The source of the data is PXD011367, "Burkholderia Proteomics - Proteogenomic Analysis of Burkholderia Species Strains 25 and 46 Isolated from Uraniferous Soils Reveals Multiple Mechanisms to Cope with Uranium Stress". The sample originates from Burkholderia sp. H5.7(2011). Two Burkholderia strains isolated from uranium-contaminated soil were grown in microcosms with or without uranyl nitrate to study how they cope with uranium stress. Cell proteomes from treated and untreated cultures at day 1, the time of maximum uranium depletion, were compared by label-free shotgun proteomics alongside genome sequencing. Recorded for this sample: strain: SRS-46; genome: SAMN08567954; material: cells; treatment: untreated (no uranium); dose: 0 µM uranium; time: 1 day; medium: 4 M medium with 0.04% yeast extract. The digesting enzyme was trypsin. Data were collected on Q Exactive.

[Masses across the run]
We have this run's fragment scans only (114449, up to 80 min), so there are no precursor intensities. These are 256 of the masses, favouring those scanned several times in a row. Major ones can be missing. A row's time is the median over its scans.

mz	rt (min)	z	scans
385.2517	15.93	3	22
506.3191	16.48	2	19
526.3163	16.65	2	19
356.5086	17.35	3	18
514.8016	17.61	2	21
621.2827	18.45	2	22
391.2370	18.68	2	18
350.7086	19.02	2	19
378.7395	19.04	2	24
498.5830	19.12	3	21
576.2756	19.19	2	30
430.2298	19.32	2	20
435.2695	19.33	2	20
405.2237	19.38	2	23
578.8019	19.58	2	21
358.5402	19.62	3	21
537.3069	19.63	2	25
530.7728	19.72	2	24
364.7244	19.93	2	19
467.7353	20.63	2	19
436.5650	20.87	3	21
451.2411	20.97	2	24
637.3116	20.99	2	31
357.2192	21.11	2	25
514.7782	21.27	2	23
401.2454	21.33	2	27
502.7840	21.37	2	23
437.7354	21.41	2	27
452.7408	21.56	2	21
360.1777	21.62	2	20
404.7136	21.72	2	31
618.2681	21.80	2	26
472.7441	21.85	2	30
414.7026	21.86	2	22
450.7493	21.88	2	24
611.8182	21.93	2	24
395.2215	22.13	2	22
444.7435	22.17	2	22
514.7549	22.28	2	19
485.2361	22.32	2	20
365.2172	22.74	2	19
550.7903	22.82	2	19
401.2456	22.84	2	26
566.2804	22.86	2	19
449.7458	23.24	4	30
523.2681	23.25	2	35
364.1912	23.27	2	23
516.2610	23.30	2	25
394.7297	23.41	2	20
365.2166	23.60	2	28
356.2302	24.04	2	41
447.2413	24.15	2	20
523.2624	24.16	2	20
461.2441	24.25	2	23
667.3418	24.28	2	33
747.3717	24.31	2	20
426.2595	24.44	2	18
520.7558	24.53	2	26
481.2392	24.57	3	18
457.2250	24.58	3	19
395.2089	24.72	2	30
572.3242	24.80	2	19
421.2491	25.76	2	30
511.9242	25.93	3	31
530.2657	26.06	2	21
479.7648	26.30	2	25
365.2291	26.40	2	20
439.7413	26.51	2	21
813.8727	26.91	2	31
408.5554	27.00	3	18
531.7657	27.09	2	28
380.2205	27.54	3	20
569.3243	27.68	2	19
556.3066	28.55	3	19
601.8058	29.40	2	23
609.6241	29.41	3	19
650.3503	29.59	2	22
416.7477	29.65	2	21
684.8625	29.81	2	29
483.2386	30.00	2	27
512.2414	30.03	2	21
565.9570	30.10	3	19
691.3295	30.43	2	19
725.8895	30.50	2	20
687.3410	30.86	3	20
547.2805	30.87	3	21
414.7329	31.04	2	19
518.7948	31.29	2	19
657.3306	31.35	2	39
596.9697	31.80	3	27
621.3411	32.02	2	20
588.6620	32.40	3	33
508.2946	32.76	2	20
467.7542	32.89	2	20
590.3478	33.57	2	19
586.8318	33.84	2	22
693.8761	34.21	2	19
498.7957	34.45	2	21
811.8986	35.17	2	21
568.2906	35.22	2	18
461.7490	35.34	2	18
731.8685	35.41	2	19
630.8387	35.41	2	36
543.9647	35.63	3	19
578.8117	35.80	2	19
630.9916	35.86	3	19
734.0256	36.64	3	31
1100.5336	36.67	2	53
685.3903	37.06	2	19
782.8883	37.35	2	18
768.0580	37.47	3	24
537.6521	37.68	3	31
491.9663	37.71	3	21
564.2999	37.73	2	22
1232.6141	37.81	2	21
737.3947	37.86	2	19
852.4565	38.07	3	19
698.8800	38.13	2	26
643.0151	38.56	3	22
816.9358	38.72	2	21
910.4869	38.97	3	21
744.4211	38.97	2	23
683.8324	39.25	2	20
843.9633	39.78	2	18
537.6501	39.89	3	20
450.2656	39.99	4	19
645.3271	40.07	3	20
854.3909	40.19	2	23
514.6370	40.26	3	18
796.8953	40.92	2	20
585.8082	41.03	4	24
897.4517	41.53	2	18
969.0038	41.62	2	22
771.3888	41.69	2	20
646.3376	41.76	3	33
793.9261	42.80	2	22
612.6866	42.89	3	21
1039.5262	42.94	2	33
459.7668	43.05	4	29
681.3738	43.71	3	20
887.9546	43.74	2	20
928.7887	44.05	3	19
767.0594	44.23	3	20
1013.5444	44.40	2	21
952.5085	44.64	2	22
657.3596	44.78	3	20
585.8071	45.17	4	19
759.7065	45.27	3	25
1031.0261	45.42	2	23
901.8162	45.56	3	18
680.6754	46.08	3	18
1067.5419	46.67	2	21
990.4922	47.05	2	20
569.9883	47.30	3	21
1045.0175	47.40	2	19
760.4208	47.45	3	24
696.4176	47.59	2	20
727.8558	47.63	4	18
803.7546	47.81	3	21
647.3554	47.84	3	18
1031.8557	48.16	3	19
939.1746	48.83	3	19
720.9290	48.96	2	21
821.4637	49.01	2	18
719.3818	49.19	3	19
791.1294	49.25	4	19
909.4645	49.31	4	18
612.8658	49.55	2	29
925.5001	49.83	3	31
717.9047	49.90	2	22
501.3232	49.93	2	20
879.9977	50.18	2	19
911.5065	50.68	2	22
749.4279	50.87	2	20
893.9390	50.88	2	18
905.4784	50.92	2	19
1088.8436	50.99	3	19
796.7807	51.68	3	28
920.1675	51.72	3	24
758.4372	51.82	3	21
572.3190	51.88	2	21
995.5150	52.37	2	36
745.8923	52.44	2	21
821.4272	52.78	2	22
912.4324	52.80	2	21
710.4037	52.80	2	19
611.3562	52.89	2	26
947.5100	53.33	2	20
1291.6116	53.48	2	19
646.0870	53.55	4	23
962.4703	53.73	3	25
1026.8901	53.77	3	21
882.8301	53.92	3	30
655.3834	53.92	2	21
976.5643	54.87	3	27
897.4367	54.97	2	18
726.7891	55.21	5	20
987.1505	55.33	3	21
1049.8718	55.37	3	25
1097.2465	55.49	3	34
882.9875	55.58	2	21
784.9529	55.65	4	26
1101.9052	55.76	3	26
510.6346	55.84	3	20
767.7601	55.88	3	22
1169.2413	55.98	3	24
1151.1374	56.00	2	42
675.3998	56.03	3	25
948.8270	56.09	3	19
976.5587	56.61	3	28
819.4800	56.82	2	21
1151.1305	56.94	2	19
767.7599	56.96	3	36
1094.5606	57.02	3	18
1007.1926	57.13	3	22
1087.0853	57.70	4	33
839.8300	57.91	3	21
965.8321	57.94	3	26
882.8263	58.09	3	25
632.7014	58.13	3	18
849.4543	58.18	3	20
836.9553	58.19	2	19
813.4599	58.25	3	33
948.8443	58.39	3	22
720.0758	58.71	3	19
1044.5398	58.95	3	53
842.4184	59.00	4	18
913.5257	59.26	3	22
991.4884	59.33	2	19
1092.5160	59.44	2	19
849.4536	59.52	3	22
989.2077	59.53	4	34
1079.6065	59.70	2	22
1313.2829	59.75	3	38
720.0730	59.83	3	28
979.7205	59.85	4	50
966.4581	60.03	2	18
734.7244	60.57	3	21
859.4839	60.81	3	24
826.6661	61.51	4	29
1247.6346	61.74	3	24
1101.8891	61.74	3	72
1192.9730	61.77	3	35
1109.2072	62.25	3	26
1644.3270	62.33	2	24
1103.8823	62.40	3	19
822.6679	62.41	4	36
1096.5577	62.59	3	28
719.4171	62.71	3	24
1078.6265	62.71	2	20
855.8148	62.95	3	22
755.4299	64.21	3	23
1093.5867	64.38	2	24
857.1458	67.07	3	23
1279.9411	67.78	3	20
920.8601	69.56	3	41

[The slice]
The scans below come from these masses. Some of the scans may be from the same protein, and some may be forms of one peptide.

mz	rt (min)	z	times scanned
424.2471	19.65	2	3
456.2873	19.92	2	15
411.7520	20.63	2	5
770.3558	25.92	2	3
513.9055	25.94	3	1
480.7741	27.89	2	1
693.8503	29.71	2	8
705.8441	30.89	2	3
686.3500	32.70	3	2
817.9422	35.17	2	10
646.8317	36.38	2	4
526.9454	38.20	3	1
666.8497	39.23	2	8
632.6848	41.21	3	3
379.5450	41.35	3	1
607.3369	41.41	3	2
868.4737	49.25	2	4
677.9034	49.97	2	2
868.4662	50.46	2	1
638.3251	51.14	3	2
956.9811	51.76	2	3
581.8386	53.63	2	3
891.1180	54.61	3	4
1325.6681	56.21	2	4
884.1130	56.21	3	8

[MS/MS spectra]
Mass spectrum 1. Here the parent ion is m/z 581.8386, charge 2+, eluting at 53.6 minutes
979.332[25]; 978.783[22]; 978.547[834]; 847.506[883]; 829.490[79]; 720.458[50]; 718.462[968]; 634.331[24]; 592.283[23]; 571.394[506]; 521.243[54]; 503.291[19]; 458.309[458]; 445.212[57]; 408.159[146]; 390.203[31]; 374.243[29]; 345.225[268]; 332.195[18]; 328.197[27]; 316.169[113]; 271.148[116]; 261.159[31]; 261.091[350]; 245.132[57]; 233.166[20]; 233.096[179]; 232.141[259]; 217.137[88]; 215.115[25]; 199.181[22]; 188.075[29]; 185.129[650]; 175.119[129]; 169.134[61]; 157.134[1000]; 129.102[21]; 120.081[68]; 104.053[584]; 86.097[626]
What each peak is: 175.119 = y1 +R, 232.141 = y2 +G, 345.225 = y3 +L, 458.309 = y4 +L, 571.394 = y5 +L, 718.462 = y6 +F, 847.506 = y7 +E, 978.547 = y8 +M, 185.129 = b2 +AL, 316.169 = b3 +M, 445.212 = b4 +E, 592.283 = b5 +F, 215.115 = y2-NH3, 328.197 = y3-NH3, 829.490 = y7-H2O, 157.134 = a2, 217.137 = int. LM-CO, 233.096 = int. ME-CO, 233.166 = int. FL-CO, 245.132 = int. LM, 261.091 = int. ME, 261.159 = int. FL, 374.243 = int. FLL, 390.203 = int. EFL, 408.159 = int. MEF, 503.291 = int. EFLL, 521.243 = int. LMEF, 86.097 = Imm-L/I, 104.053 = Imm-M, 120.081 = Imm-F
Interpretation: ALMEFLLLGR, confident, 99%
Source protein: Ornithine carbamoyltransferase (VL15_09305, A0A0J5X7P2, Burkholderia cepacia)

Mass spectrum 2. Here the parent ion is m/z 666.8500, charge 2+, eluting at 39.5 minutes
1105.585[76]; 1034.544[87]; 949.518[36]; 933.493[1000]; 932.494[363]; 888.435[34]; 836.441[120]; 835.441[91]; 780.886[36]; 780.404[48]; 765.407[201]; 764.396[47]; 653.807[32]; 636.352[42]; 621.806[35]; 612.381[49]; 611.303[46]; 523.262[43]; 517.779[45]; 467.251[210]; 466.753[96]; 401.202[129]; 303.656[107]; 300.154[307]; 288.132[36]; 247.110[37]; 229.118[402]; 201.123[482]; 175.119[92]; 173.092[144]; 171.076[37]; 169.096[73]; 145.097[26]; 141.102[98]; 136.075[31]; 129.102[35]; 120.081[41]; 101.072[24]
What each peak is: 175.119 = y1 +R, 523.262 = y4 +ANY, 636.352 = y5 +L, 764.396 = y7 +GA, 835.441 = y8 +A, 932.494 = y9 +P, 466.753 = y9^2, 229.118 = b2 +DI, 300.154 = b3 +A, 401.202 = b4 +T, 201.123 = a2, 141.102 = int. PA-CO, 145.097 = int. AT-CO, 169.096 = int. PA, 173.092 = int. AT, 136.075 = Imm-Y
Interpretation: DIATPAGALANYR, leaning, 70% or DLATPAGALANYR, doubtful, 30%
Source protein: Bifunctional purine biosynthesis protein PurH (purH, A0AB73FW95, Burkholderia ubonensis)

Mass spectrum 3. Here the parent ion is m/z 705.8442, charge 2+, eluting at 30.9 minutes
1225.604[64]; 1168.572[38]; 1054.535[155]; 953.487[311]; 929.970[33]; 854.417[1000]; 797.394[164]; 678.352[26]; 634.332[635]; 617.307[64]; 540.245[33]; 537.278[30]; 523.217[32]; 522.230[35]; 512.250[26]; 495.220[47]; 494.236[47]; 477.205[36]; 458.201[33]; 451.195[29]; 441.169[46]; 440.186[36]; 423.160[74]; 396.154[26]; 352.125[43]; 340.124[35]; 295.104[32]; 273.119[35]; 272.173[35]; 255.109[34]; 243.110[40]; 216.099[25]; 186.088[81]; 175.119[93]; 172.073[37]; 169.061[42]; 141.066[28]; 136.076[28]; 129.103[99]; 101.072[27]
What each peak is: 175.119 = y1 +R, 537.278 = y4 +TNF, 634.332 = y5 +P, 797.394 = y6 +Y, 854.417 = y7 +G, 953.487 = y8 +V, 1054.535 = y9 +T, 1168.572 = y10 +N, 1225.604 = y11 +G, 186.088 = b2 +AN, 243.110 = b3 +G, 458.201 = b5 +NT, 617.307 = y5-NH3, 169.061 = b2-NH3, 340.124 = b4-NH3, 440.186 = b5-H2O, 540.245 = b6-NH3, 172.073 = int. NG, 216.099 = int. NT, 255.109 = int. GNT-H2O, 273.119 = int. GNT, 136.076 = Imm-Y
Interpretation: ANGNTVGYPTNFR, confident, 99%
Source protein: Bifunctional purine biosynthesis protein PurH (purH, A0AB73FW95, Burkholderia ubonensis)

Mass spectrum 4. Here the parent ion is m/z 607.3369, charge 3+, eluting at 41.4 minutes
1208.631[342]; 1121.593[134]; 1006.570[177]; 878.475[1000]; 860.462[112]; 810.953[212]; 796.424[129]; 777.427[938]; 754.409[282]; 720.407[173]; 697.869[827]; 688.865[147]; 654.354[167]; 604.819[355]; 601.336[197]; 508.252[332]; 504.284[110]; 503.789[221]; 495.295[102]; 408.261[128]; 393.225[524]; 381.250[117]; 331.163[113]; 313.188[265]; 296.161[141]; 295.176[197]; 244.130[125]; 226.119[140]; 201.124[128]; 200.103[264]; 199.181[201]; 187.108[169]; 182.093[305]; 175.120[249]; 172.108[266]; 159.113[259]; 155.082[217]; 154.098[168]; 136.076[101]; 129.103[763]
What each peak is: -
Interpretation: no reliable match

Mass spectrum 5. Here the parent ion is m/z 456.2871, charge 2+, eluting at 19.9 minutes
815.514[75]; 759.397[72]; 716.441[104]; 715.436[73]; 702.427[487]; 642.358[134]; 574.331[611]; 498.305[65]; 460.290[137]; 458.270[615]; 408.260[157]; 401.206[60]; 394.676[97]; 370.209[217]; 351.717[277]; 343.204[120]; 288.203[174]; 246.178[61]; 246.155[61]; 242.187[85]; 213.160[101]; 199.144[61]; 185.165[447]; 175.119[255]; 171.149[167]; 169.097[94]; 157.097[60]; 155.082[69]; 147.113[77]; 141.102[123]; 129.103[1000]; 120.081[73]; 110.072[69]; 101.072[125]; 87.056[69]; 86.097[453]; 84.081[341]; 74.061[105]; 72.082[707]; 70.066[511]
What each peak is: -
Interpretation: not identified

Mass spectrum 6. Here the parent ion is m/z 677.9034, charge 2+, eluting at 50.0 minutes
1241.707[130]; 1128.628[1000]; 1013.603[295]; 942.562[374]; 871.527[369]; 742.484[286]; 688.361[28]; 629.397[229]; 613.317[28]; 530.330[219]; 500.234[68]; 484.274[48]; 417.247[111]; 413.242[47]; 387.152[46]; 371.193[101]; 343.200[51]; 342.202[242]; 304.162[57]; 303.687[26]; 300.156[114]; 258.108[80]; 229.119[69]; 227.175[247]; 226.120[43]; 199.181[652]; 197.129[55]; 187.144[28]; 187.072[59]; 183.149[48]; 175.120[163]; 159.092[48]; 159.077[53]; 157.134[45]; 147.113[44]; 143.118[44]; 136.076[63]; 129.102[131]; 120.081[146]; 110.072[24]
What each peak is: 175.120 = y1 +R, 304.162 = y2 +E, 417.247 = y3 +L, 530.330 = y4 +L, 629.397 = y5 +V, 742.484 = y6 +L, 871.527 = y7 +E, 942.562 = y8 +A, 1013.603 = y9 +A, 1128.628 = y10 +D, 1241.707 = y11 +L, 227.175 = b2 +IL, 342.202 = b3 +D, 413.242 = b4 +A, 484.274 = b5 +A, 613.317 = b6 +E, 199.181 = a2, 159.077 = int. DA-CO, 187.072 = int. DA, 229.119 = int. LD, 258.108 = int. DAA, 300.156 = int. LDA, 371.193 = int. LDAA, 387.152 = int. DAAE
Interpretation: ILDAAELVLLER, confident, 99%
Source protein: Transcriptional regulator domain protein (DM43_3564, A0AA89CDE6, Burkholderia cepacia)

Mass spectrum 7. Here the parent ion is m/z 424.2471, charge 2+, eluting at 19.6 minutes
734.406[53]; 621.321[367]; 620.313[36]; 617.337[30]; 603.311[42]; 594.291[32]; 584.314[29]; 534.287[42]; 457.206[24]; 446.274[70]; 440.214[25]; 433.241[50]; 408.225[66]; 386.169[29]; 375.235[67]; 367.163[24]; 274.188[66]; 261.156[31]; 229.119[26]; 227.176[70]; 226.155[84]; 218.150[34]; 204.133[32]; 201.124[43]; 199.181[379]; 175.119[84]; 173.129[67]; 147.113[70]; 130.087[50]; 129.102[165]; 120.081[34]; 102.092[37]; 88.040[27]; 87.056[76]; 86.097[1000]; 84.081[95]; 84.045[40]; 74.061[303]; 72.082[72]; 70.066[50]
What each peak is: 147.113 = y1 +K, 218.150 = y2 +A, 433.241 = y5 +GGT, 534.287 = y6 +T, 621.321 = y7 +S, 734.406 = y8 +L, 227.176 = b2 +LL, 129.102 = y1-H2O, 130.087 = y1-NH3, 201.124 = y2-NH3, 603.311 = y7-H2O, 199.181 = a2, 74.061 = Imm-T, 84.081 = Imm-K-NH3, 86.097 = Imm-L/I
Interpretation: LLSTGGTAK, confident, 99%
Source protein: Bifunctional purine biosynthesis protein PurH (purH, A0AB73FW95, Burkholderia ubonensis)

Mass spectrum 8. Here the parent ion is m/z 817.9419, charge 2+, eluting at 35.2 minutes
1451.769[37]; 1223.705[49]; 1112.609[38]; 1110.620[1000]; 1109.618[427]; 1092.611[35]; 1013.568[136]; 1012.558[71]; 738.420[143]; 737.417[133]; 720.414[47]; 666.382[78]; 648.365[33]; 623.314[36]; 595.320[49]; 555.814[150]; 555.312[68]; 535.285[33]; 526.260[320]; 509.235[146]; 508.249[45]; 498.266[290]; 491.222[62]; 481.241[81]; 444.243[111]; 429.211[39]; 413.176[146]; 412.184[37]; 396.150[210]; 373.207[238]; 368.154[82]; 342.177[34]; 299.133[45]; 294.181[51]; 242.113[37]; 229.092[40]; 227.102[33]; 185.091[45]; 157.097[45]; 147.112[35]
What each peak is: -
Interpretation: no reliable match

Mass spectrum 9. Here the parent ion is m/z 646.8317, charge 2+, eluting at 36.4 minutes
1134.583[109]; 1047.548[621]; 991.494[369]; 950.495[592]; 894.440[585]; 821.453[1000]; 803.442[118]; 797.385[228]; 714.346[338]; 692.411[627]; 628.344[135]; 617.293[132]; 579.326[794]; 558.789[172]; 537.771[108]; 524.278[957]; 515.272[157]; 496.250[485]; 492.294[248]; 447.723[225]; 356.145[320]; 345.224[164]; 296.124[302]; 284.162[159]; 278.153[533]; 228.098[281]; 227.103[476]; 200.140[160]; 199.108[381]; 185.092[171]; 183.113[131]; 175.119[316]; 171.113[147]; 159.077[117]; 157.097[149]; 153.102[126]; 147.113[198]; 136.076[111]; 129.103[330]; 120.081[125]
What each peak is: 147.113 = y1 +K, 278.153 = y2 +M, 797.385 = y7, 894.440 = y8 +P, 447.723 = y8^2, 991.494 = y9 +P, 496.250 = y9^2, 129.103 = y1-H2O, 537.771 = y10-H2O^2, 183.113 = b2-H2O, 284.162 = b3-H2O, 617.293 = int. PGYALD, 136.076 = Imm-Y
Interpretation: LSTPPGYALDMK, fairly confident, 90%
Source protein: Ornithine carbamoyltransferase (VL15_09305, A0A0J5X7P2, Burkholderia cepacia)

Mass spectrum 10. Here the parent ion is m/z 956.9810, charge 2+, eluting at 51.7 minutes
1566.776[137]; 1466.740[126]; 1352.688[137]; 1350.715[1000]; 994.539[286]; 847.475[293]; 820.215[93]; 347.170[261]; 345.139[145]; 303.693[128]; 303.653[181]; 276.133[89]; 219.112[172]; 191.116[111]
What each peak is: 847.475 = y8, 994.539 = y9 +F, 1350.715 = y13, 1566.776 = y15 +TD, 219.112 = b2 +AF, 347.170 = b3 +Q, 191.116 = a2, 276.133 = int. FQ, 345.139 = int. QTD
Interpretation: AFQTDPTSAFGGIIAFNR, fairly confident, 90%
Source protein: Bifunctional purine biosynthesis protein PurH (purH, A0AB73FW95, Burkholderia ubonensis)

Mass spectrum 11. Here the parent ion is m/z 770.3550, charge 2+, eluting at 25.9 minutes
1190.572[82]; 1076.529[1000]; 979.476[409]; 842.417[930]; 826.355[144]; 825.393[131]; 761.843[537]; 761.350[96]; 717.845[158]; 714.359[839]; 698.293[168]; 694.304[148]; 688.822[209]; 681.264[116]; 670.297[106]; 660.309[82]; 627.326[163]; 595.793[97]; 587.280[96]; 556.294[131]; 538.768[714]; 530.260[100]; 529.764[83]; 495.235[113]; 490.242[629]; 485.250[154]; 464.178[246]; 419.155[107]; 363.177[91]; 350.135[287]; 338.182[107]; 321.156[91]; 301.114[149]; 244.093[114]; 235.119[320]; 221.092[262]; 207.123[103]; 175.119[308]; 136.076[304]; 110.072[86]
What each peak is: 175.119 = y1 +R, 338.182 = y2 +Y, 485.250 = y3 +F, 556.294 = y4 +A, 627.326 = y5 +A, 714.359 = y6 +S, 842.417 = y7 +Q, 979.476 = y8 +H, 490.242 = y8^2, 1076.529 = y9 +P, 538.768 = y9^2, 1190.572 = y10 +N, 595.793 = y10^2, 660.309 = y11^2 +E, 688.822 = y12^2 +G, 221.092 = b2 +YG, 350.135 = b3 +E, 464.178 = b4 +N, 698.293 = b6 +PH, 826.355 = b7 +Q, 321.156 = y2-NH3, 825.393 = y7-NH3, 529.764 = y9-H2O^2, 530.260 = y9-NH3^2, 587.280 = y10-NH3^2, 681.264 = b6-NH3, 670.297 = a6, 761.350 = parent-H2O^2, 761.843 = parent-NH3^2, 207.123 = int. PH-CO, 235.119 = int. PH, 244.093 = int. EN, 301.114 = int. GEN, 363.177 = int. PHQ, 110.072 = Imm-H, 136.076 = Imm-Y
Interpretation: YGENPHQSAAFYR, confident, 99%
Source protein: Bifunctional purine biosynthesis protein PurH (purH, A0AB73FW95, Burkholderia ubonensis)

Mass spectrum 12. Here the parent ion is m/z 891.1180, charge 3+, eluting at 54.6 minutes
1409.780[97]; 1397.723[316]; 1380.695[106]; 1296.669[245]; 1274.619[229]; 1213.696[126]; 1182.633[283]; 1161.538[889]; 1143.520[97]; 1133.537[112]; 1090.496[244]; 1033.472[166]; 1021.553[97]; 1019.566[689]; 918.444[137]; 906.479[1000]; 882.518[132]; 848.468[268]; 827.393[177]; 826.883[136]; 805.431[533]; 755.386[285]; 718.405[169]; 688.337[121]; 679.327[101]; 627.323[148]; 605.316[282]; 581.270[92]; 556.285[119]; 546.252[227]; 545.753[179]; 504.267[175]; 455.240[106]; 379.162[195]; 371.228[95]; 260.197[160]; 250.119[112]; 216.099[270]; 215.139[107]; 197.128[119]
What each peak is: 260.197 = y2 +LK, 504.267 = y4 +DE, 605.316 = y5 +T, 718.405 = y6 +L, 805.431 = y7 +S, 906.479 = y8 +T, 1019.566 = y9 +L, 1182.633 = y10 +Y, 1296.669 = y11 +N, 1397.723 = y12 +T, 455.240 = b4, 556.285 = b5 +T, 627.323 = b6 +A, 755.386 = b7 +Q, 918.444 = b8 +Y, 1033.472 = b9 +D, 1090.496 = b10 +G, 545.753 = b10^2, 1161.538 = b11 +A, 581.270 = b11^2, 1274.619 = b12 +I, 688.337 = b13^2 +T, 826.883 = b15^2 +NY, 371.228 = y3-H2O, 1380.695 = y12-NH3, 1143.520 = b11-H2O, 679.327 = b13-H2O^2, 1133.537 = b21-NH3^2, 197.128 = int. IT-H2O, 215.139 = int. IT, 216.099 = int. TN, 379.162 = int. TNY, 546.252 = b10^2+i
Interpretation: VFAHTAQYDGAITNYLTSLTDELK, confident, 99%
Source protein: Bifunctional purine biosynthesis protein PurH (purH, A0AB73FW95, Burkholderia ubonensis)

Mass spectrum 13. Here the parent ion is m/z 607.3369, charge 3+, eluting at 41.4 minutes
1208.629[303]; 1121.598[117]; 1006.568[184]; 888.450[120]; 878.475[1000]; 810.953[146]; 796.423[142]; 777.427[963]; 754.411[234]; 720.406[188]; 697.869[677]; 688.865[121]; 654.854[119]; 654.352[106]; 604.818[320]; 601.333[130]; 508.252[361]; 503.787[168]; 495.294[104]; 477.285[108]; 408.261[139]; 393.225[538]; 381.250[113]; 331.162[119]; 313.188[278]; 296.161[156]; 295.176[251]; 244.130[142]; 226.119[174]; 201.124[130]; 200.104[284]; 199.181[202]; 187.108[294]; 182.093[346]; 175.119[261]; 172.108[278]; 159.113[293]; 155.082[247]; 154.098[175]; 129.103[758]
What each peak is: -
Interpretation: no reliable match

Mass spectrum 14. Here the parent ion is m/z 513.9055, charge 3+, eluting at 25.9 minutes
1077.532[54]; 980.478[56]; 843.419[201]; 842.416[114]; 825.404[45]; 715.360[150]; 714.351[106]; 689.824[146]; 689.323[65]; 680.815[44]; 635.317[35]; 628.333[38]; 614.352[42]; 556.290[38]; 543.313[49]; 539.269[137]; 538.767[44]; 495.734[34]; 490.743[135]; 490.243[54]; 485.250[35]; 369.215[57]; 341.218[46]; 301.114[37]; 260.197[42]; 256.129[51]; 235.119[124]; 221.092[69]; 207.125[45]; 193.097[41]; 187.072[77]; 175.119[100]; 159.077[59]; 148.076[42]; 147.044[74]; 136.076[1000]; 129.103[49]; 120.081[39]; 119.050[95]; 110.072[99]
The same neutral mass as scan 11, at another charge and at about the same time. Recurring here: scan 11's b2, y1, y3, y4, y6, y7, y8^2 and y9^2.
What each peak is: 175.119 = y1 +R, 485.250 = y3 +FY, 556.290 = y4 +A, 714.351 = y6 +SA, 842.416 = y7 +Q, 490.243 = y8^2 +H, 538.767 = y9^2 +P, 221.092 = b2 +YG, 539.269 = y4-NH3, 193.097 = a2, 159.077 = int. SA, 187.072 = int. GE, 207.125 = int. PH-CO, 235.119 = int. PH, 301.114 = int. GEN, 110.072 = Imm-H, 120.081 = Imm-F, 136.076 = Imm-Y
Interpretation: YGENPHQSAAFYR, confident, 99%
Source protein: Bifunctional purine biosynthesis protein PurH (purH, A0AB73FW95, Burkholderia ubonensis)

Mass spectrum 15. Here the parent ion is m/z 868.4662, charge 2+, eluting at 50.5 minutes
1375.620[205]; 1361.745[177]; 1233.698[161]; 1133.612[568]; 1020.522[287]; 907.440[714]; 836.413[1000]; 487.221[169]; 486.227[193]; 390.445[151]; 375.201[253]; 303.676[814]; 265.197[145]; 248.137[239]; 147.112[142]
What each peak is: 147.112 = y1 +K, 836.413 = y8, 907.440 = y9 +A, 1020.522 = y10 +I, 1133.612 = y11 +L, 1361.745 = y13 +EV, 375.201 = b3 +QFV, 486.227 = b4-H2O, 487.221 = b4-NH3, 248.137 = a2
Interpretation: QFVEVLIAPSFTDAAK, fairly confident, 90%
Source protein: Bifunctional purine biosynthesis protein PurH (purH, A0AB73FW95, Burkholderia ubonensis)

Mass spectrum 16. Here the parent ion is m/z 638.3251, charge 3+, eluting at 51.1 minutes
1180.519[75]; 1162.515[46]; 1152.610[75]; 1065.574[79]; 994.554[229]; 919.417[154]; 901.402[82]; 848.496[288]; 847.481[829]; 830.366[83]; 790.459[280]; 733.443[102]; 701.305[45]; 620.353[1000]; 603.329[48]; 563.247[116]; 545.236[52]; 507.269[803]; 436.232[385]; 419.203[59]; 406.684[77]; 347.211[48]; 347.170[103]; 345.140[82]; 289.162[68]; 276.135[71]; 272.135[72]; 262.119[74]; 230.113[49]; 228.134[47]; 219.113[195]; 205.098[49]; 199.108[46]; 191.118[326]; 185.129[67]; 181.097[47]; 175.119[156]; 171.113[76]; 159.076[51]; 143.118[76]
The same neutral mass as scan 10, at another charge. The peaks in common include scan 10's b2, b3, y8 and y9.
What each peak is: 175.119 = y1 +R, 289.162 = y2 +N, 436.232 = y3 +F, 507.269 = y4 +A, 620.353 = y5 +I, 733.443 = y6 +I, 790.459 = y7 +G, 847.481 = y8 +G, 994.554 = y9 +F, 1152.610 = y11 +SA, 219.113 = b2 +AF, 347.170 = b3 +Q, 563.247 = b5 +TD, 919.417 = b9, 1180.519 = b12 +FGG, 272.135 = y2-NH3, 419.203 = y3-NH3, 603.329 = y5-NH3, 545.236 = b5-H2O, 830.366 = b8-H2O, 901.402 = b9-H2O, 1162.515 = b12-H2O, 191.118 = a2, 143.118 = int. GI-CO, 159.076 = int. SA, 171.113 = int. GI, 181.097 = int. PT-H2O, 185.129 = int. IA, 199.108 = int. PT, 205.098 = int. FG, 228.134 = int. GGI, 230.113 = int. QT, 262.119 = int. FN, 276.135 = int. FQ, 345.140 = int. QTD
Interpretation: AFQTDPTSAFGGIIAFNR, confident, 99%
Source protein: Bifunctional purine biosynthesis protein PurH (purH, A0AB73FW95, Burkholderia ubonensis)

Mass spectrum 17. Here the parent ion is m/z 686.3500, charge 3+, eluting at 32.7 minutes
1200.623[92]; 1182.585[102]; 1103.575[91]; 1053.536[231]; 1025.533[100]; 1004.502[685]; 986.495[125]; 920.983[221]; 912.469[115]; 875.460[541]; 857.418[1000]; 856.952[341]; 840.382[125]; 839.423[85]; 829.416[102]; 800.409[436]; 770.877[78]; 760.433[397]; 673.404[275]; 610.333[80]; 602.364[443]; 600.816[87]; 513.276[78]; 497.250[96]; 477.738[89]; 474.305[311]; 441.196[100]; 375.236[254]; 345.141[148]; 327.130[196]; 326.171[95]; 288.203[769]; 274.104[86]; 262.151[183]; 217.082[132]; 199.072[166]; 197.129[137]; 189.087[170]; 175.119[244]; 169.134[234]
What each peak is: 175.119 = y1 +R, 262.151 = y2 +S, 375.236 = y3 +I, 474.305 = y4 +V, 602.364 = y5 +Q, 673.404 = y6 +A, 760.433 = y7 +S, 875.460 = y8 +D, 1004.502 = y9 +E, 1103.575 = y10 +V, 1200.623 = y11 +P, 600.816 = y11^2, 800.409 = y15^2, 856.952 = y16^2 +L, 920.983 = y17^2 +Q, 217.082 = b2 +DT, 345.141 = b3 +Q, 857.418 = b8, 477.738 = b9^2 +P, 1053.536 = b10 +V, 1182.585 = b11 +E, 986.495 = y9-H2O, 912.469 = y17-NH3^2, 199.072 = b2-H2O, 327.130 = b3-H2O, 441.196 = b4-NH3, 840.382 = b8-NH3, 189.087 = a2, 829.416 = a8, 1025.533 = a10, 169.134 = int. PV-CO, 197.129 = int. PV, 274.104 = int. DSA, 326.171 = int. EPV
Interpretation: DTQLGRGEPVEDSAQVISR, confident, 99%
Source protein: Ornithine carbamoyltransferase (VL15_09305, A0A0J5X7P2, Burkholderia cepacia)

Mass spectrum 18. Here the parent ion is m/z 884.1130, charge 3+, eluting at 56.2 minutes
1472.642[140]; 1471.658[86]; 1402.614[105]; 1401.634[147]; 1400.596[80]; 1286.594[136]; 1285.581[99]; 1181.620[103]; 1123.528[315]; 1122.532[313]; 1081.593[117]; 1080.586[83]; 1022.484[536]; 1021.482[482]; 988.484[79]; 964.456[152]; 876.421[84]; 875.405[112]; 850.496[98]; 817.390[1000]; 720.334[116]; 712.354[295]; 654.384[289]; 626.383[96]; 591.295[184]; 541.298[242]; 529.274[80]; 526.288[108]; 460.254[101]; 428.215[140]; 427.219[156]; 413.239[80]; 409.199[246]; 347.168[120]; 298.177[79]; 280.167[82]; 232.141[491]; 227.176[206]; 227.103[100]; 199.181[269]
What each peak is: 232.141 = y2 +GR, 347.168 = y3 +D, 460.254 = y4 +L, 591.295 = y5 +M, 720.334 = y6 +E, 817.390 = y7 +P, 409.199 = y7^2, 964.456 = y8 +F, 1021.482 = y9 +G, 1122.532 = y10 +T, 1285.581 = y11 +Y, 1400.596 = y12 +D, 1471.658 = y13 +A, 227.176 = b2 +LL, 413.239 = b4 +AD, 541.298 = b6 +AG, 654.384 = b7 +L, 850.496 = b9 +PV, 1080.586 = b11 +TE, 199.181 = a2, 227.103 = int. PE, 280.167 = int. PVT-H2O, 298.177 = int. PVT, 427.219 = int. PVTE, 526.288 = int. PVTEV, 1022.484 = y9+i, 1123.528 = y10+i, 1286.594 = y11+i
Interpretation: LLADAGLPVTEVADYTGFPEMLDGR, confident, 99%
Source protein: Bifunctional purine biosynthesis protein PurH (purH, A0AB73FW95, Burkholderia ubonensis)

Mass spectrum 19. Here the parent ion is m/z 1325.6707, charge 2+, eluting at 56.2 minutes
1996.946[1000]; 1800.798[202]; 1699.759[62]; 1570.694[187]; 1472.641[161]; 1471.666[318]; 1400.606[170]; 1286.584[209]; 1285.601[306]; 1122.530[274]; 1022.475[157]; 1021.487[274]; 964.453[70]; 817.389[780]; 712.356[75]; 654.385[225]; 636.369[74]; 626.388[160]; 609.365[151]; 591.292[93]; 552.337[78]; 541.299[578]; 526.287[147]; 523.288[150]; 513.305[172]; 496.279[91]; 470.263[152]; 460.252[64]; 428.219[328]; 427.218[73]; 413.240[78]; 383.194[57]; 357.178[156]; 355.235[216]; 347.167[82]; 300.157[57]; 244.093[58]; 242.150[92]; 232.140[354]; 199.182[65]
The same neutral mass as scan 18, at another charge and at about the same time. Recurring here: scan 18's y5, y7, y8, y9, y10, y11, y12 and y13.
What each peak is: 232.140 = y2 +GR, 347.167 = y3 +D, 460.252 = y4 +L, 591.292 = y5 +M, 817.389 = y7 +PE, 964.453 = y8 +F, 1021.487 = y9 +G, 1122.530 = y10 +T, 1285.601 = y11 +Y, 1400.606 = y12 +D, 1471.666 = y13 +A, 1570.694 = y14 +V, 1699.759 = y15 +E, 1800.798 = y16 +T, 1996.946 = y18 +PV, 413.240 = b4, 541.299 = b6 +AG, 654.385 = b7 +L, 523.288 = b6-H2O, 636.369 = b7-H2O, 199.182 = a2, 513.305 = a6, 626.388 = a7, 242.150 = int. AGL, 244.093 = int. DAG, 300.157 = int. LAD, 357.178 = int. DAGL, 427.218 = int. PVTE, 526.287 = int. PVTEV
Interpretation: LLADAGLPVTEVADYTGFPEMLDGR, confident, 99%
Source protein: Bifunctional purine biosynthesis protein PurH (purH, A0AB73FW95, Burkholderia ubonensis)

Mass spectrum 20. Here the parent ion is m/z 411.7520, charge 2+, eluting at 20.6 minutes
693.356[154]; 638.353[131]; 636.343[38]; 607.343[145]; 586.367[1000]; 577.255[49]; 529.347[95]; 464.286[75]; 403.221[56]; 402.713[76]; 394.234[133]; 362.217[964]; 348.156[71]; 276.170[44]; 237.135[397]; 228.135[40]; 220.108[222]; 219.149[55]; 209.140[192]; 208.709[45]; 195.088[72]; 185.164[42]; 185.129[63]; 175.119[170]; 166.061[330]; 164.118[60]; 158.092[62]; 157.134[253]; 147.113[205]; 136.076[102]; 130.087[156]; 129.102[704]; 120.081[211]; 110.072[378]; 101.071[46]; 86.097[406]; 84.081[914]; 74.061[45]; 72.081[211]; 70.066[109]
What each peak is: 175.119 = y1 +R, 529.347 = y5, 586.367 = y6 +G, 362.217 = y7^2 +H, 237.135 = b2 +VH, 158.092 = y1-NH3, 209.140 = a2, 157.134 = int. LA-CO, 185.129 = int. LA, 195.088 = int. HG, 228.135 = int. GGI, 72.081 = Imm-V, 86.097 = Imm-L/I, 110.072 = Imm-H
Interpretation: VHGGILAR, leaning, 75%
Source protein: Bifunctional purine biosynthesis protein PurH (purH, A0AB73FW95, Burkholderia ubonensis), if the peptide is right

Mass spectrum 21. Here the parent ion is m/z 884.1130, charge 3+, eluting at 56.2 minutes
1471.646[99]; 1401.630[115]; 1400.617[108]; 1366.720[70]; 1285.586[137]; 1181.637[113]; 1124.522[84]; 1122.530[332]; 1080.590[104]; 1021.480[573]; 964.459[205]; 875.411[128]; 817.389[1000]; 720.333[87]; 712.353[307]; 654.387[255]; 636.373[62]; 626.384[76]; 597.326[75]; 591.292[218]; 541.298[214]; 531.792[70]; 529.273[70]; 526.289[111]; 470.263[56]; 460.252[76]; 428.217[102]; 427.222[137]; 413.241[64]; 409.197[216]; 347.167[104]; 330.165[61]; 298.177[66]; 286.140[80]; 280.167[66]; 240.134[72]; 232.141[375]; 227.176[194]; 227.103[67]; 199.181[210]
Same precursor as scan 18 and at about the same time. Recurring here: scan 18's y7, y7^2, y8, y9, y10, y11, y12 and y13.
What each peak is: 232.141 = y2 +GR, 347.167 = y3 +D, 460.252 = y4 +L, 591.292 = y5 +M, 720.333 = y6 +E, 817.389 = y7 +P, 409.197 = y7^2, 964.459 = y8 +F, 1021.480 = y9 +G, 1122.530 = y10 +T, 1285.586 = y11 +Y, 1400.617 = y12 +D, 1471.646 = y13 +A, 227.176 = b2 +LL, 413.241 = b4 +AD, 541.298 = b6 +AG, 654.387 = b7 +L, 1080.590 = b11, 636.373 = b7-H2O, 199.181 = a2, 626.384 = a7, 227.103 = int. PE, 280.167 = int. PVT-H2O, 286.140 = int. VAD, 298.177 = int. PVT, 330.165 = int. VTE, 427.222 = int. PVTE, 526.289 = int. PVTEV, 597.326 = int. PVTEVA, 1401.630 = y12+i
Interpretation: LLADAGLPVTEVADYTGFPEMLDGR, confident, 99%
Source protein: Bifunctional purine biosynthesis protein PurH (purH, A0AB73FW95, Burkholderia ubonensis)

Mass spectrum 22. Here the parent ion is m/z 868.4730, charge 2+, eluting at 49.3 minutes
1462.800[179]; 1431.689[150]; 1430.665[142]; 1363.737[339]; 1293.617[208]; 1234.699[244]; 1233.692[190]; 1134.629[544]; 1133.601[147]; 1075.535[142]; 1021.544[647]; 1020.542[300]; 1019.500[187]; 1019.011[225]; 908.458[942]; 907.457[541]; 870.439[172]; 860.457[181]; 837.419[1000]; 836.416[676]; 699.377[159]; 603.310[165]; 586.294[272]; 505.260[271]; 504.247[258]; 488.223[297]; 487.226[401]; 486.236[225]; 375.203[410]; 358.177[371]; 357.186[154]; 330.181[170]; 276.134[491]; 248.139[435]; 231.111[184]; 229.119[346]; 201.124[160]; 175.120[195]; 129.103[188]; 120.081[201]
Same precursor as scan 15. Shared peaks include scan 15's b3, y8, y9, y10 and y11.
What each peak is: 505.260 = y5, 836.416 = y8 +PSF, 907.457 = y9 +A, 1020.542 = y10 +I, 1133.601 = y11 +L, 276.134 = b2 +QF, 375.203 = b3 +V, 504.247 = b4 +E, 603.310 = b5 +V, 129.103 = y1-H2O, 201.124 = y2-NH3, 357.186 = b3-H2O, 358.177 = b3-NH3, 486.236 = b4-H2O, 487.226 = b4-NH3, 586.294 = b5-NH3, 699.377 = b6-NH3, 248.139 = a2, 229.119 = int. VE, 120.081 = Imm-F
Interpretation: QFVEVLIAPSFTDAAK, confident, 99%
Source protein: Bifunctional purine biosynthesis protein PurH (purH, A0AB73FW95, Burkholderia ubonensis)

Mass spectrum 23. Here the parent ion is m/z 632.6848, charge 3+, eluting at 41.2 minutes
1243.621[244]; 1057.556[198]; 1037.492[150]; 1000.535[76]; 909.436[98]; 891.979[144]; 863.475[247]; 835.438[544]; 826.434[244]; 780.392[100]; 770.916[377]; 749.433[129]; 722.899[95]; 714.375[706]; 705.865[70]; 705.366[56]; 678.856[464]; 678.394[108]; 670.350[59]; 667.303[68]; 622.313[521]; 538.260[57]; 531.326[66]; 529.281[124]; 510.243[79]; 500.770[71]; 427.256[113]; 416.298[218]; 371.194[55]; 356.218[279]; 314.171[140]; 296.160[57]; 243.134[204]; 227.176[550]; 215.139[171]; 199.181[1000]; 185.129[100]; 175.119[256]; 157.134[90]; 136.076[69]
What each peak is: 175.119 = y1 +R, 416.298 = y3 +LK, 531.326 = y4 +D, 678.394 = y5 +F, 749.433 = y6 +A, 863.475 = y7 +N, 1000.535 = y8 +H, 500.770 = y8^2, 1057.556 = y9 +G, 529.281 = y9^2, 1243.621 = y11 +GE, 622.313 = y11^2, 678.856 = y12^2 +L, 714.375 = y13^2 +A, 770.916 = y14^2 +I, 835.438 = y15^2 +E, 891.979 = y16^2 +L, 227.176 = b2 +LL, 356.218 = b3 +E, 705.366 = y13-H2O^2, 705.865 = y13-NH3^2, 826.434 = y15-H2O^2, 199.181 = a2, 157.134 = int. IA-CO, 185.129 = int. IA, 215.139 = int. LE-CO, 243.134 = int. LE, 296.160 = int. EIA-H2O, 314.171 = int. EIA, 371.194 = int. ALGE, 427.256 = int. LEIA
Interpretation: LLEIALGEGHNAFDLKR, confident, 99%
Source protein: Bifunctional purine biosynthesis protein PurH (purH, A0AB73FW95, Burkholderia ubonensis)

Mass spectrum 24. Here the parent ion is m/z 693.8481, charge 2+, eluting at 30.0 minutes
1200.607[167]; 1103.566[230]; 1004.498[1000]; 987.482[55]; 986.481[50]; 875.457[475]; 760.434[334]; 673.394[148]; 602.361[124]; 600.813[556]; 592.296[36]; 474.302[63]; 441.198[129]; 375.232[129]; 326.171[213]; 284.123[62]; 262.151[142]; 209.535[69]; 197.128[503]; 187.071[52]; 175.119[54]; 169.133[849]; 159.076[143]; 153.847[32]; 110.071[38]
Against scan 17, this peptide measures about 670.35 Da lighter. The peaks in common include that scan's y5, y6, y7, y8, y9, y10, y11 and y11^2. Moved by the same mass: scan 17's b8 to 187.071 (b2 here).
What each peak is: 175.119 = y1 +R, 262.151 = y2 +S, 375.232 = y3 +I, 474.302 = y4 +V, 602.361 = y5 +Q, 673.394 = y6 +A, 760.434 = y7 +S, 875.457 = y8 +D, 1004.498 = y9 +E, 1103.566 = y10 +V, 1200.607 = y11 +P, 600.813 = y11^2, 187.071 = b2 +GE, 284.123 = b3 +P, 986.481 = y9-H2O, 987.482 = y9-NH3, 592.296 = y11-NH3^2, 159.076 = a2, 169.133 = int. PV-CO, 197.128 = int. PV, 326.171 = int. EPV, 441.198 = int. PVED
Interpretation: GEPVEDSAQVISR, confident, 99%
Source protein: Ornithine carbamoyltransferase (VL15_09305, A0A0J5X7P2, Burkholderia cepacia)

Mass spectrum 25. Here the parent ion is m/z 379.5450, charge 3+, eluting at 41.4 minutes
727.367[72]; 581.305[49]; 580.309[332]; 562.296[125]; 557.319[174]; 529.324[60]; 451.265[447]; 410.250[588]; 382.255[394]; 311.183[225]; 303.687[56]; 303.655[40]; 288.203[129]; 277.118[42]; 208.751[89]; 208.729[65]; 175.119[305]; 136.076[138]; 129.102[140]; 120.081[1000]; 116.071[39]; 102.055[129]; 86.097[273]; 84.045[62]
What each peak is: 175.119 = y1 +R, 288.203 = y2 +L, 451.265 = y3 +Y, 580.309 = y4 +E, 311.183 = b3 +RPG, 410.250 = b4 +V, 557.319 = b5 +F, 562.296 = y4-H2O, 382.255 = a4, 529.324 = a5, 277.118 = int. FE, 84.045 = Imm-E-H2O, 86.097 = Imm-L/I, 102.055 = Imm-E, 120.081 = Imm-F, 136.076 = Imm-Y
Interpretation: RPGVFEYLR, confident, 99%
Source protein: Uncharacterized protein (CO711_16240, A0ABN5CXH0, Burkholderia cepacia)

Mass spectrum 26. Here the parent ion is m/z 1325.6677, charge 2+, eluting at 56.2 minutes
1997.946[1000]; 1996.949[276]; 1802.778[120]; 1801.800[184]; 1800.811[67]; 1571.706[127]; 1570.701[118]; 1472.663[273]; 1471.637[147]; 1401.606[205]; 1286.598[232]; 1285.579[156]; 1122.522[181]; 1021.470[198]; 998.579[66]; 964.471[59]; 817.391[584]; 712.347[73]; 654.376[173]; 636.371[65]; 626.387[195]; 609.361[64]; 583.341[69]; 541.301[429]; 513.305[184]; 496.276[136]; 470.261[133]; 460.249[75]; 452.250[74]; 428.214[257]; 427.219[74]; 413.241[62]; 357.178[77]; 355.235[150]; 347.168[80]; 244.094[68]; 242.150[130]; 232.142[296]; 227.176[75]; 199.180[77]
Same neutral mass as scan 18, at another charge and at about the same time. The peaks in common include that scan's y3, y4, y7, y8, y9, y10, y11 and y13.
What each peak is: 232.142 = y2 +GR, 347.168 = y3 +D, 460.249 = y4 +L, 817.391 = y7 +PEM, 964.471 = y8 +F, 1021.470 = y9 +G, 1122.522 = y10 +T, 1285.579 = y11 +Y, 1471.637 = y13 +AD, 1570.701 = y14 +V, 1800.811 = y16 +TE, 1996.949 = y18 +PV, 227.176 = b2 +LL, 413.241 = b4 +AD, 541.301 = b6 +AG, 654.376 = b7 +L, 636.371 = b7-H2O, 199.180 = a2, 513.305 = a6, 626.387 = a7, 242.150 = int. AGL, 244.094 = int. DAG, 357.178 = int. DAGL, 427.219 = int. PVTE, 1571.706 = y14+i
Interpretation: LLADAGLPVTEVADYTGFPEMLDGR, confident, 98%
Source protein: Bifunctional purine biosynthesis protein PurH (purH, A0AB73FW95, Burkholderia ubonensis)

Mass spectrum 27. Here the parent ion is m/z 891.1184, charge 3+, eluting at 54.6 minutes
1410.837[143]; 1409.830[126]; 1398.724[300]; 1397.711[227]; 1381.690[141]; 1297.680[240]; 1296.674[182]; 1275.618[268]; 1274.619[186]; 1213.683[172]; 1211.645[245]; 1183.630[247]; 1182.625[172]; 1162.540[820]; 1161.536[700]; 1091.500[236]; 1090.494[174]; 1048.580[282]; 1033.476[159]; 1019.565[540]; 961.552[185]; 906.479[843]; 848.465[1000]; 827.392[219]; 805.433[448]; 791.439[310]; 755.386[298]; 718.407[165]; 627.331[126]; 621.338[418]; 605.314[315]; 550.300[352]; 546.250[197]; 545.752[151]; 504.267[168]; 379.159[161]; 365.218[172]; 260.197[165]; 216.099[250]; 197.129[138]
The same precursor as scan 12 and at about the same time. Recurring here: scan 12's y5, y6, y7, y8, y9, y10, y11 and y12.
What each peak is: 260.197 = y2 +LK, 504.267 = y4 +DE, 605.314 = y5 +T, 718.407 = y6 +L, 805.433 = y7 +S, 906.479 = y8 +T, 1019.565 = y9 +L, 1182.625 = y10 +Y, 1296.674 = y11 +N, 1397.711 = y12 +T, 627.331 = b6, 755.386 = b7 +Q, 1033.476 = b9 +YD, 1090.494 = b10 +G, 545.752 = b10^2, 1161.536 = b11 +A, 1274.619 = b12 +I, 216.099 = int. TN, 379.159 = int. TNY, 546.250 = b10^2+i, 1091.500 = b10+i, 1162.540 = b11+i, 1183.630 = y10+i, 1275.618 = b12+i, 1297.680 = y11+i, 1398.724 = y12+i
Interpretation: VFAHTAQYDGAITNYLTSLTDELK, confident, 99%
Source protein: Bifunctional purine biosynthesis protein PurH (purH, A0AB73FW95, Burkholderia ubonensis)

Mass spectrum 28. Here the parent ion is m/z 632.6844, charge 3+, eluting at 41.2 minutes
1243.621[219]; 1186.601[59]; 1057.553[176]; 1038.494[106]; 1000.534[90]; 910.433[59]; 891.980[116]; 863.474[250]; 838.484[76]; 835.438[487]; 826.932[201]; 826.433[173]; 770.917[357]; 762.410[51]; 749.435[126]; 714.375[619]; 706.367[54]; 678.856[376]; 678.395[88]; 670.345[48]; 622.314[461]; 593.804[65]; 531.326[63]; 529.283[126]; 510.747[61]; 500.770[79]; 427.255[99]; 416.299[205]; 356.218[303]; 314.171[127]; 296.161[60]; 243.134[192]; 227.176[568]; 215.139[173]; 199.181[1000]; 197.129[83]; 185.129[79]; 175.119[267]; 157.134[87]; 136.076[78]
Same precursor as scan 23 and at about the same time. The peaks in common include that scan's y9^2, y11, y11^2, y12^2, y13^2, y14^2, y15^2 and y16^2.
What each peak is: 175.119 = y1 +R, 416.299 = y3 +LK, 531.326 = y4 +D, 678.395 = y5 +F, 749.435 = y6 +A, 863.474 = y7 +N, 1000.534 = y8 +H, 500.770 = y8^2, 1057.553 = y9 +G, 529.283 = y9^2, 1186.601 = y10 +E, 593.804 = y10^2, 1243.621 = y11 +G, 622.314 = y11^2, 678.856 = y12^2 +L, 714.375 = y13^2 +A, 770.917 = y14^2 +I, 835.438 = y15^2 +E, 891.980 = y16^2 +L, 227.176 = b2 +LL, 356.218 = b3 +E, 670.345 = y12-NH3^2, 762.410 = y14-NH3^2, 826.433 = y15-H2O^2, 826.932 = y15-NH3^2, 199.181 = a2, 157.134 = int. IA-CO, 185.129 = int. IA, 215.139 = int. LE-CO, 243.134 = int. LE, 296.161 = int. EIA-H2O, 314.171 = int. EIA, 427.255 = int. LEIA
Interpretation: LLEIALGEGHNAFDLKR, confident, 99%
Source protein: Bifunctional purine biosynthesis protein PurH (purH, A0AB73FW95, Burkholderia ubonensis)

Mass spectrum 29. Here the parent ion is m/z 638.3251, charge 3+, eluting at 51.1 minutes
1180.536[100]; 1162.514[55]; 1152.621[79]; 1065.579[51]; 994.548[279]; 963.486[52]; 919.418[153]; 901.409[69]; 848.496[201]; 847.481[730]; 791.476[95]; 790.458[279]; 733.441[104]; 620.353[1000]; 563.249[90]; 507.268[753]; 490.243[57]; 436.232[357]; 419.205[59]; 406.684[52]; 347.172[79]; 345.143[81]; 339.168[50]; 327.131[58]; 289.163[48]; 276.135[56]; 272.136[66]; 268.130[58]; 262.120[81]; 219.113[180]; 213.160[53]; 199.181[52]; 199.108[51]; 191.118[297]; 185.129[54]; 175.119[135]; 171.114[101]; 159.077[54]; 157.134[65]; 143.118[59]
The same precursor as scan 16 and at about the same time. Recurring here: that scan's y3, y4, y5, y6, y7, y8, y9 and y11.
What each peak is: 175.119 = y1 +R, 289.163 = y2 +N, 436.232 = y3 +F, 507.268 = y4 +A, 620.353 = y5 +I, 733.441 = y6 +I, 790.458 = y7 +G, 847.481 = y8 +G, 994.548 = y9 +F, 1065.579 = y10 +A, 1152.621 = y11 +S, 219.113 = b2 +AF, 347.172 = b3 +Q, 563.249 = b5 +TD, 919.418 = b9, 1180.536 = b12 +FGG, 272.136 = y2-NH3, 419.205 = y3-NH3, 490.243 = y4-NH3, 901.409 = b9-H2O, 1162.514 = b12-H2O, 191.118 = a2, 143.118 = int. GI-CO, 157.134 = int. IA-CO, 159.077 = int. SA, 171.114 = int. GI, 185.129 = int. IA, 199.108 = int. PT, 262.120 = int. FN, 276.135 = int. FQ, 327.131 = int. QTD-H2O, 345.143 = int. QTD
Interpretation: AFQTDPTSAFGGIIAFNR, confident, 99%
Source protein: Bifunctional purine biosynthesis protein PurH (purH, A0AB73FW95, Burkholderia ubonensis)

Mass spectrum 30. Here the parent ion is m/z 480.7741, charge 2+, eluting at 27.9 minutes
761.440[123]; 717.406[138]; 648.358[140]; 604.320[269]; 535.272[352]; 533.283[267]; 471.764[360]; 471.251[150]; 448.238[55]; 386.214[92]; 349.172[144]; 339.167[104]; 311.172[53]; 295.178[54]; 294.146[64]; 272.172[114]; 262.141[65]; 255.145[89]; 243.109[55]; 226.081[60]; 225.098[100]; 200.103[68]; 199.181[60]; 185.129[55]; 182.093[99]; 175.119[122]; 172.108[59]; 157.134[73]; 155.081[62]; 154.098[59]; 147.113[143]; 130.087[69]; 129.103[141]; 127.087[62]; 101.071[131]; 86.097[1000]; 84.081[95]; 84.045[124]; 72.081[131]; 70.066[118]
What each peak is: 147.113 = y1 +K, 262.141 = y2 +D, 349.172 = y3 +S, 448.238 = y4 +V, 535.272 = y5 +S, 648.358 = y6 +I, 761.440 = y7 +L, 200.103 = b2 +QA, 129.103 = y1-H2O, 130.087 = y1-NH3, 182.093 = b2-H2O, 295.178 = b3-H2O, 101.071 = a1, 172.108 = a2, 471.764 = parent-H2O^2, 157.134 = int. AL-CO, 185.129 = int. AL, 72.081 = Imm-V, 84.045 = Imm-Q-NH3, 84.081 = Imm-K-NH3, 86.097 = Imm-L/I
Interpretation: QALISVSDK, confident, 99%
Source protein: Bifunctional purine biosynthesis protein PurH (purH, A0AB73FW95, Burkholderia ubonensis)
Probably mixed in: QNLAFNPR (2+, m/z 480.26): 175.119 = y1, 243.109 = b2, 272.172 = y2, 386.214 = y3, 533.283 = y4, 604.320 = y5, 717.406 = y6

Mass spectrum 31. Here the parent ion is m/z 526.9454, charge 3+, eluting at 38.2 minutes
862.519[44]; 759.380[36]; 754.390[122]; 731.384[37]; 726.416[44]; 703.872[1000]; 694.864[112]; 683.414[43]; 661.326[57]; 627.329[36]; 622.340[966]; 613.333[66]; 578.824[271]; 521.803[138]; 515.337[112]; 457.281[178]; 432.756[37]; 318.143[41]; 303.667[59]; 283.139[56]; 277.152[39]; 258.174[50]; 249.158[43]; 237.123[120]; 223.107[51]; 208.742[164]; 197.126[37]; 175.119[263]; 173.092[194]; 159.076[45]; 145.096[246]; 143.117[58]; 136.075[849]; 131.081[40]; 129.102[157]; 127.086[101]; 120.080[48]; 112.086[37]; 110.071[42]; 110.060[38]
What each peak is: 175.119 = y1 +R, 515.337 = y4 +ALR, 258.174 = y4^2, 457.281 = y8^2, 521.803 = y9^2 +E, 578.824 = y10^2 +N, 622.340 = y11^2 +S, 703.872 = y12^2 +Y, 754.390 = y13^2 +T, 173.092 = b2 +AT, 694.864 = y12-H2O^2, 318.143 = b3-H2O, 145.096 = a2, 112.086 = Imm-R-NH3, 136.075 = Imm-Y
Interpretation: ATYSNEAVLDALRR, confident, 99%
Source protein: Uncharacterized protein (CO711_16240, A0ABN5CXH0, Burkholderia cepacia)

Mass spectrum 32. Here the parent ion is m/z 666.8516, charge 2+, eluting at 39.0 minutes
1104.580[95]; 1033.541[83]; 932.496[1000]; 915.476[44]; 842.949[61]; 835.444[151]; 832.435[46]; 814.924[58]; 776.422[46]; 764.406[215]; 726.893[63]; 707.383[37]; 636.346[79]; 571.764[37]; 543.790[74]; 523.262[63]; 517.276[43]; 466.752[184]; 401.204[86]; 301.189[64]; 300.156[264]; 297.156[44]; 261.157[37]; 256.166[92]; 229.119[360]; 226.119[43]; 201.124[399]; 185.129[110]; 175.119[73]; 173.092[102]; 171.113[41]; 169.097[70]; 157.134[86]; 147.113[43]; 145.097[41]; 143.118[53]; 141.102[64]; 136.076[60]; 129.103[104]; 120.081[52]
What each peak is: 175.119 = y1 +R, 523.262 = y4 +ANY, 636.346 = y5 +L, 707.383 = y6 +A, 764.406 = y7 +G, 835.444 = y8 +A, 932.496 = y9 +P, 466.752 = y9^2, 1033.541 = y10 +T, 517.276 = y10^2, 1104.580 = y11 +A, 229.119 = b2 +DI, 300.156 = b3 +A, 401.204 = b4 +T, 915.476 = y9-NH3, 543.790 = y11-H2O^2, 201.124 = a2, 141.102 = int. PA-CO, 145.097 = int. AT-CO, 157.134 = int. IA-CO, 169.097 = int. PA, 173.092 = int. AT, 185.129 = int. IA, 226.119 = int. PAG, 256.166 = int. ALA, 297.156 = int. PAGA, 136.076 = Imm-Y
Interpretation: DIATPAGALANYR, leaning, 70% or DLATPAGALANYR, doubtful, 30%
Source protein: Bifunctional purine biosynthesis protein PurH (purH, A0AB73FW95, Burkholderia ubonensis)

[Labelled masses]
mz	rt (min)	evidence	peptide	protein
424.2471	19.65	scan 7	LLSTGGTAK	purH
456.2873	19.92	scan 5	unknown	-
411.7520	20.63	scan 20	VHGGILAR (uncertain)	purH, if the peptide is right
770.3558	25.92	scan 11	YGENPHQSAAFYR	purH
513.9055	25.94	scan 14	YGENPHQSAAFYR	purH
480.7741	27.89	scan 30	QALISVSDK	purH
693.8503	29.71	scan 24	GEPVEDSAQVISR	Ornithine carbamoyltransferase (A0A0J5X7P2)
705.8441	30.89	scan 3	ANGNTVGYPTNFR	purH
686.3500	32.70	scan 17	DTQLGRGEPVEDSAQVISR	Ornithine carbamoyltransferase (A0A0J5X7P2)
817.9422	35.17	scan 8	unknown	-
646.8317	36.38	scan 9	LSTPPGYALDMK	Ornithine carbamoyltransferase (A0A0J5X7P2)
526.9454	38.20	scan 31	ATYSNEAVLDALRR	Uncharacterized protein (A0ABN5CXH0)
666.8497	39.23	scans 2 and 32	DIATPAGALANYR (I or L uncertain)	purH
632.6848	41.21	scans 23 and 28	LLEIALGEGHNAFDLKR	purH
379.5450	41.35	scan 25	RPGVFEYLR	Uncharacterized protein (A0ABN5CXH0)
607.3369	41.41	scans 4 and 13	unknown	-
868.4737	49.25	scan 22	QFVEVLIAPSFTDAAK	purH
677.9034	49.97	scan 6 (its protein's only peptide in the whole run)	ILDAAELVLLER	Transcriptional regulator domain protein (A0AA89CDE6) (rests on one peptide)
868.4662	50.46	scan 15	QFVEVLIAPSFTDAAK	purH
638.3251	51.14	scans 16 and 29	AFQTDPTSAFGGIIAFNR	purH
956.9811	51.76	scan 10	AFQTDPTSAFGGIIAFNR	purH
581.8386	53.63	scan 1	ALMEFLLLGR	Ornithine carbamoyltransferase (A0A0J5X7P2)
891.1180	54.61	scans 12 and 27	VFAHTAQYDGAITNYLTSLTDELK	purH
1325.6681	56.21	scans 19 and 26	LLADAGLPVTEVADYTGFPEMLDGR	purH
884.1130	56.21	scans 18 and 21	LLADAGLPVTEVADYTGFPEMLDGR	purH

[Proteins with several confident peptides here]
- Scans 1, 9, 17 and 24: 4 peptides of Ornithine carbamoyltransferase (VL15_09305, A0A0J5X7P2, Burkholderia cepacia). These scans cover residues 81-99, 183-194 and 297-306 of its 309 residues.
- Scans 2, 3, 7, 10, 11, 12, 14, 15, 16, 18, 19, 21, 22, 23, 26, 27, 28, 29, 30 and 32: 10 peptides of Bifunctional purine biosynthesis protein PurH (purH, A0AB73FW95, Burkholderia ubonensis). These scans cover residues 4-12, 29-62, 159-171, 176-199, 222-247, 301-318, 331-346 and 357-373 of its 521 residues. Scan 20 may belong here too.
- Scans 25 and 31: 2 peptides of Uncharacterized protein (CO711_16240, A0ABN5CXH0, Burkholderia cepacia). These scans cover residues 2-15 and 26-34 of its 105 residues.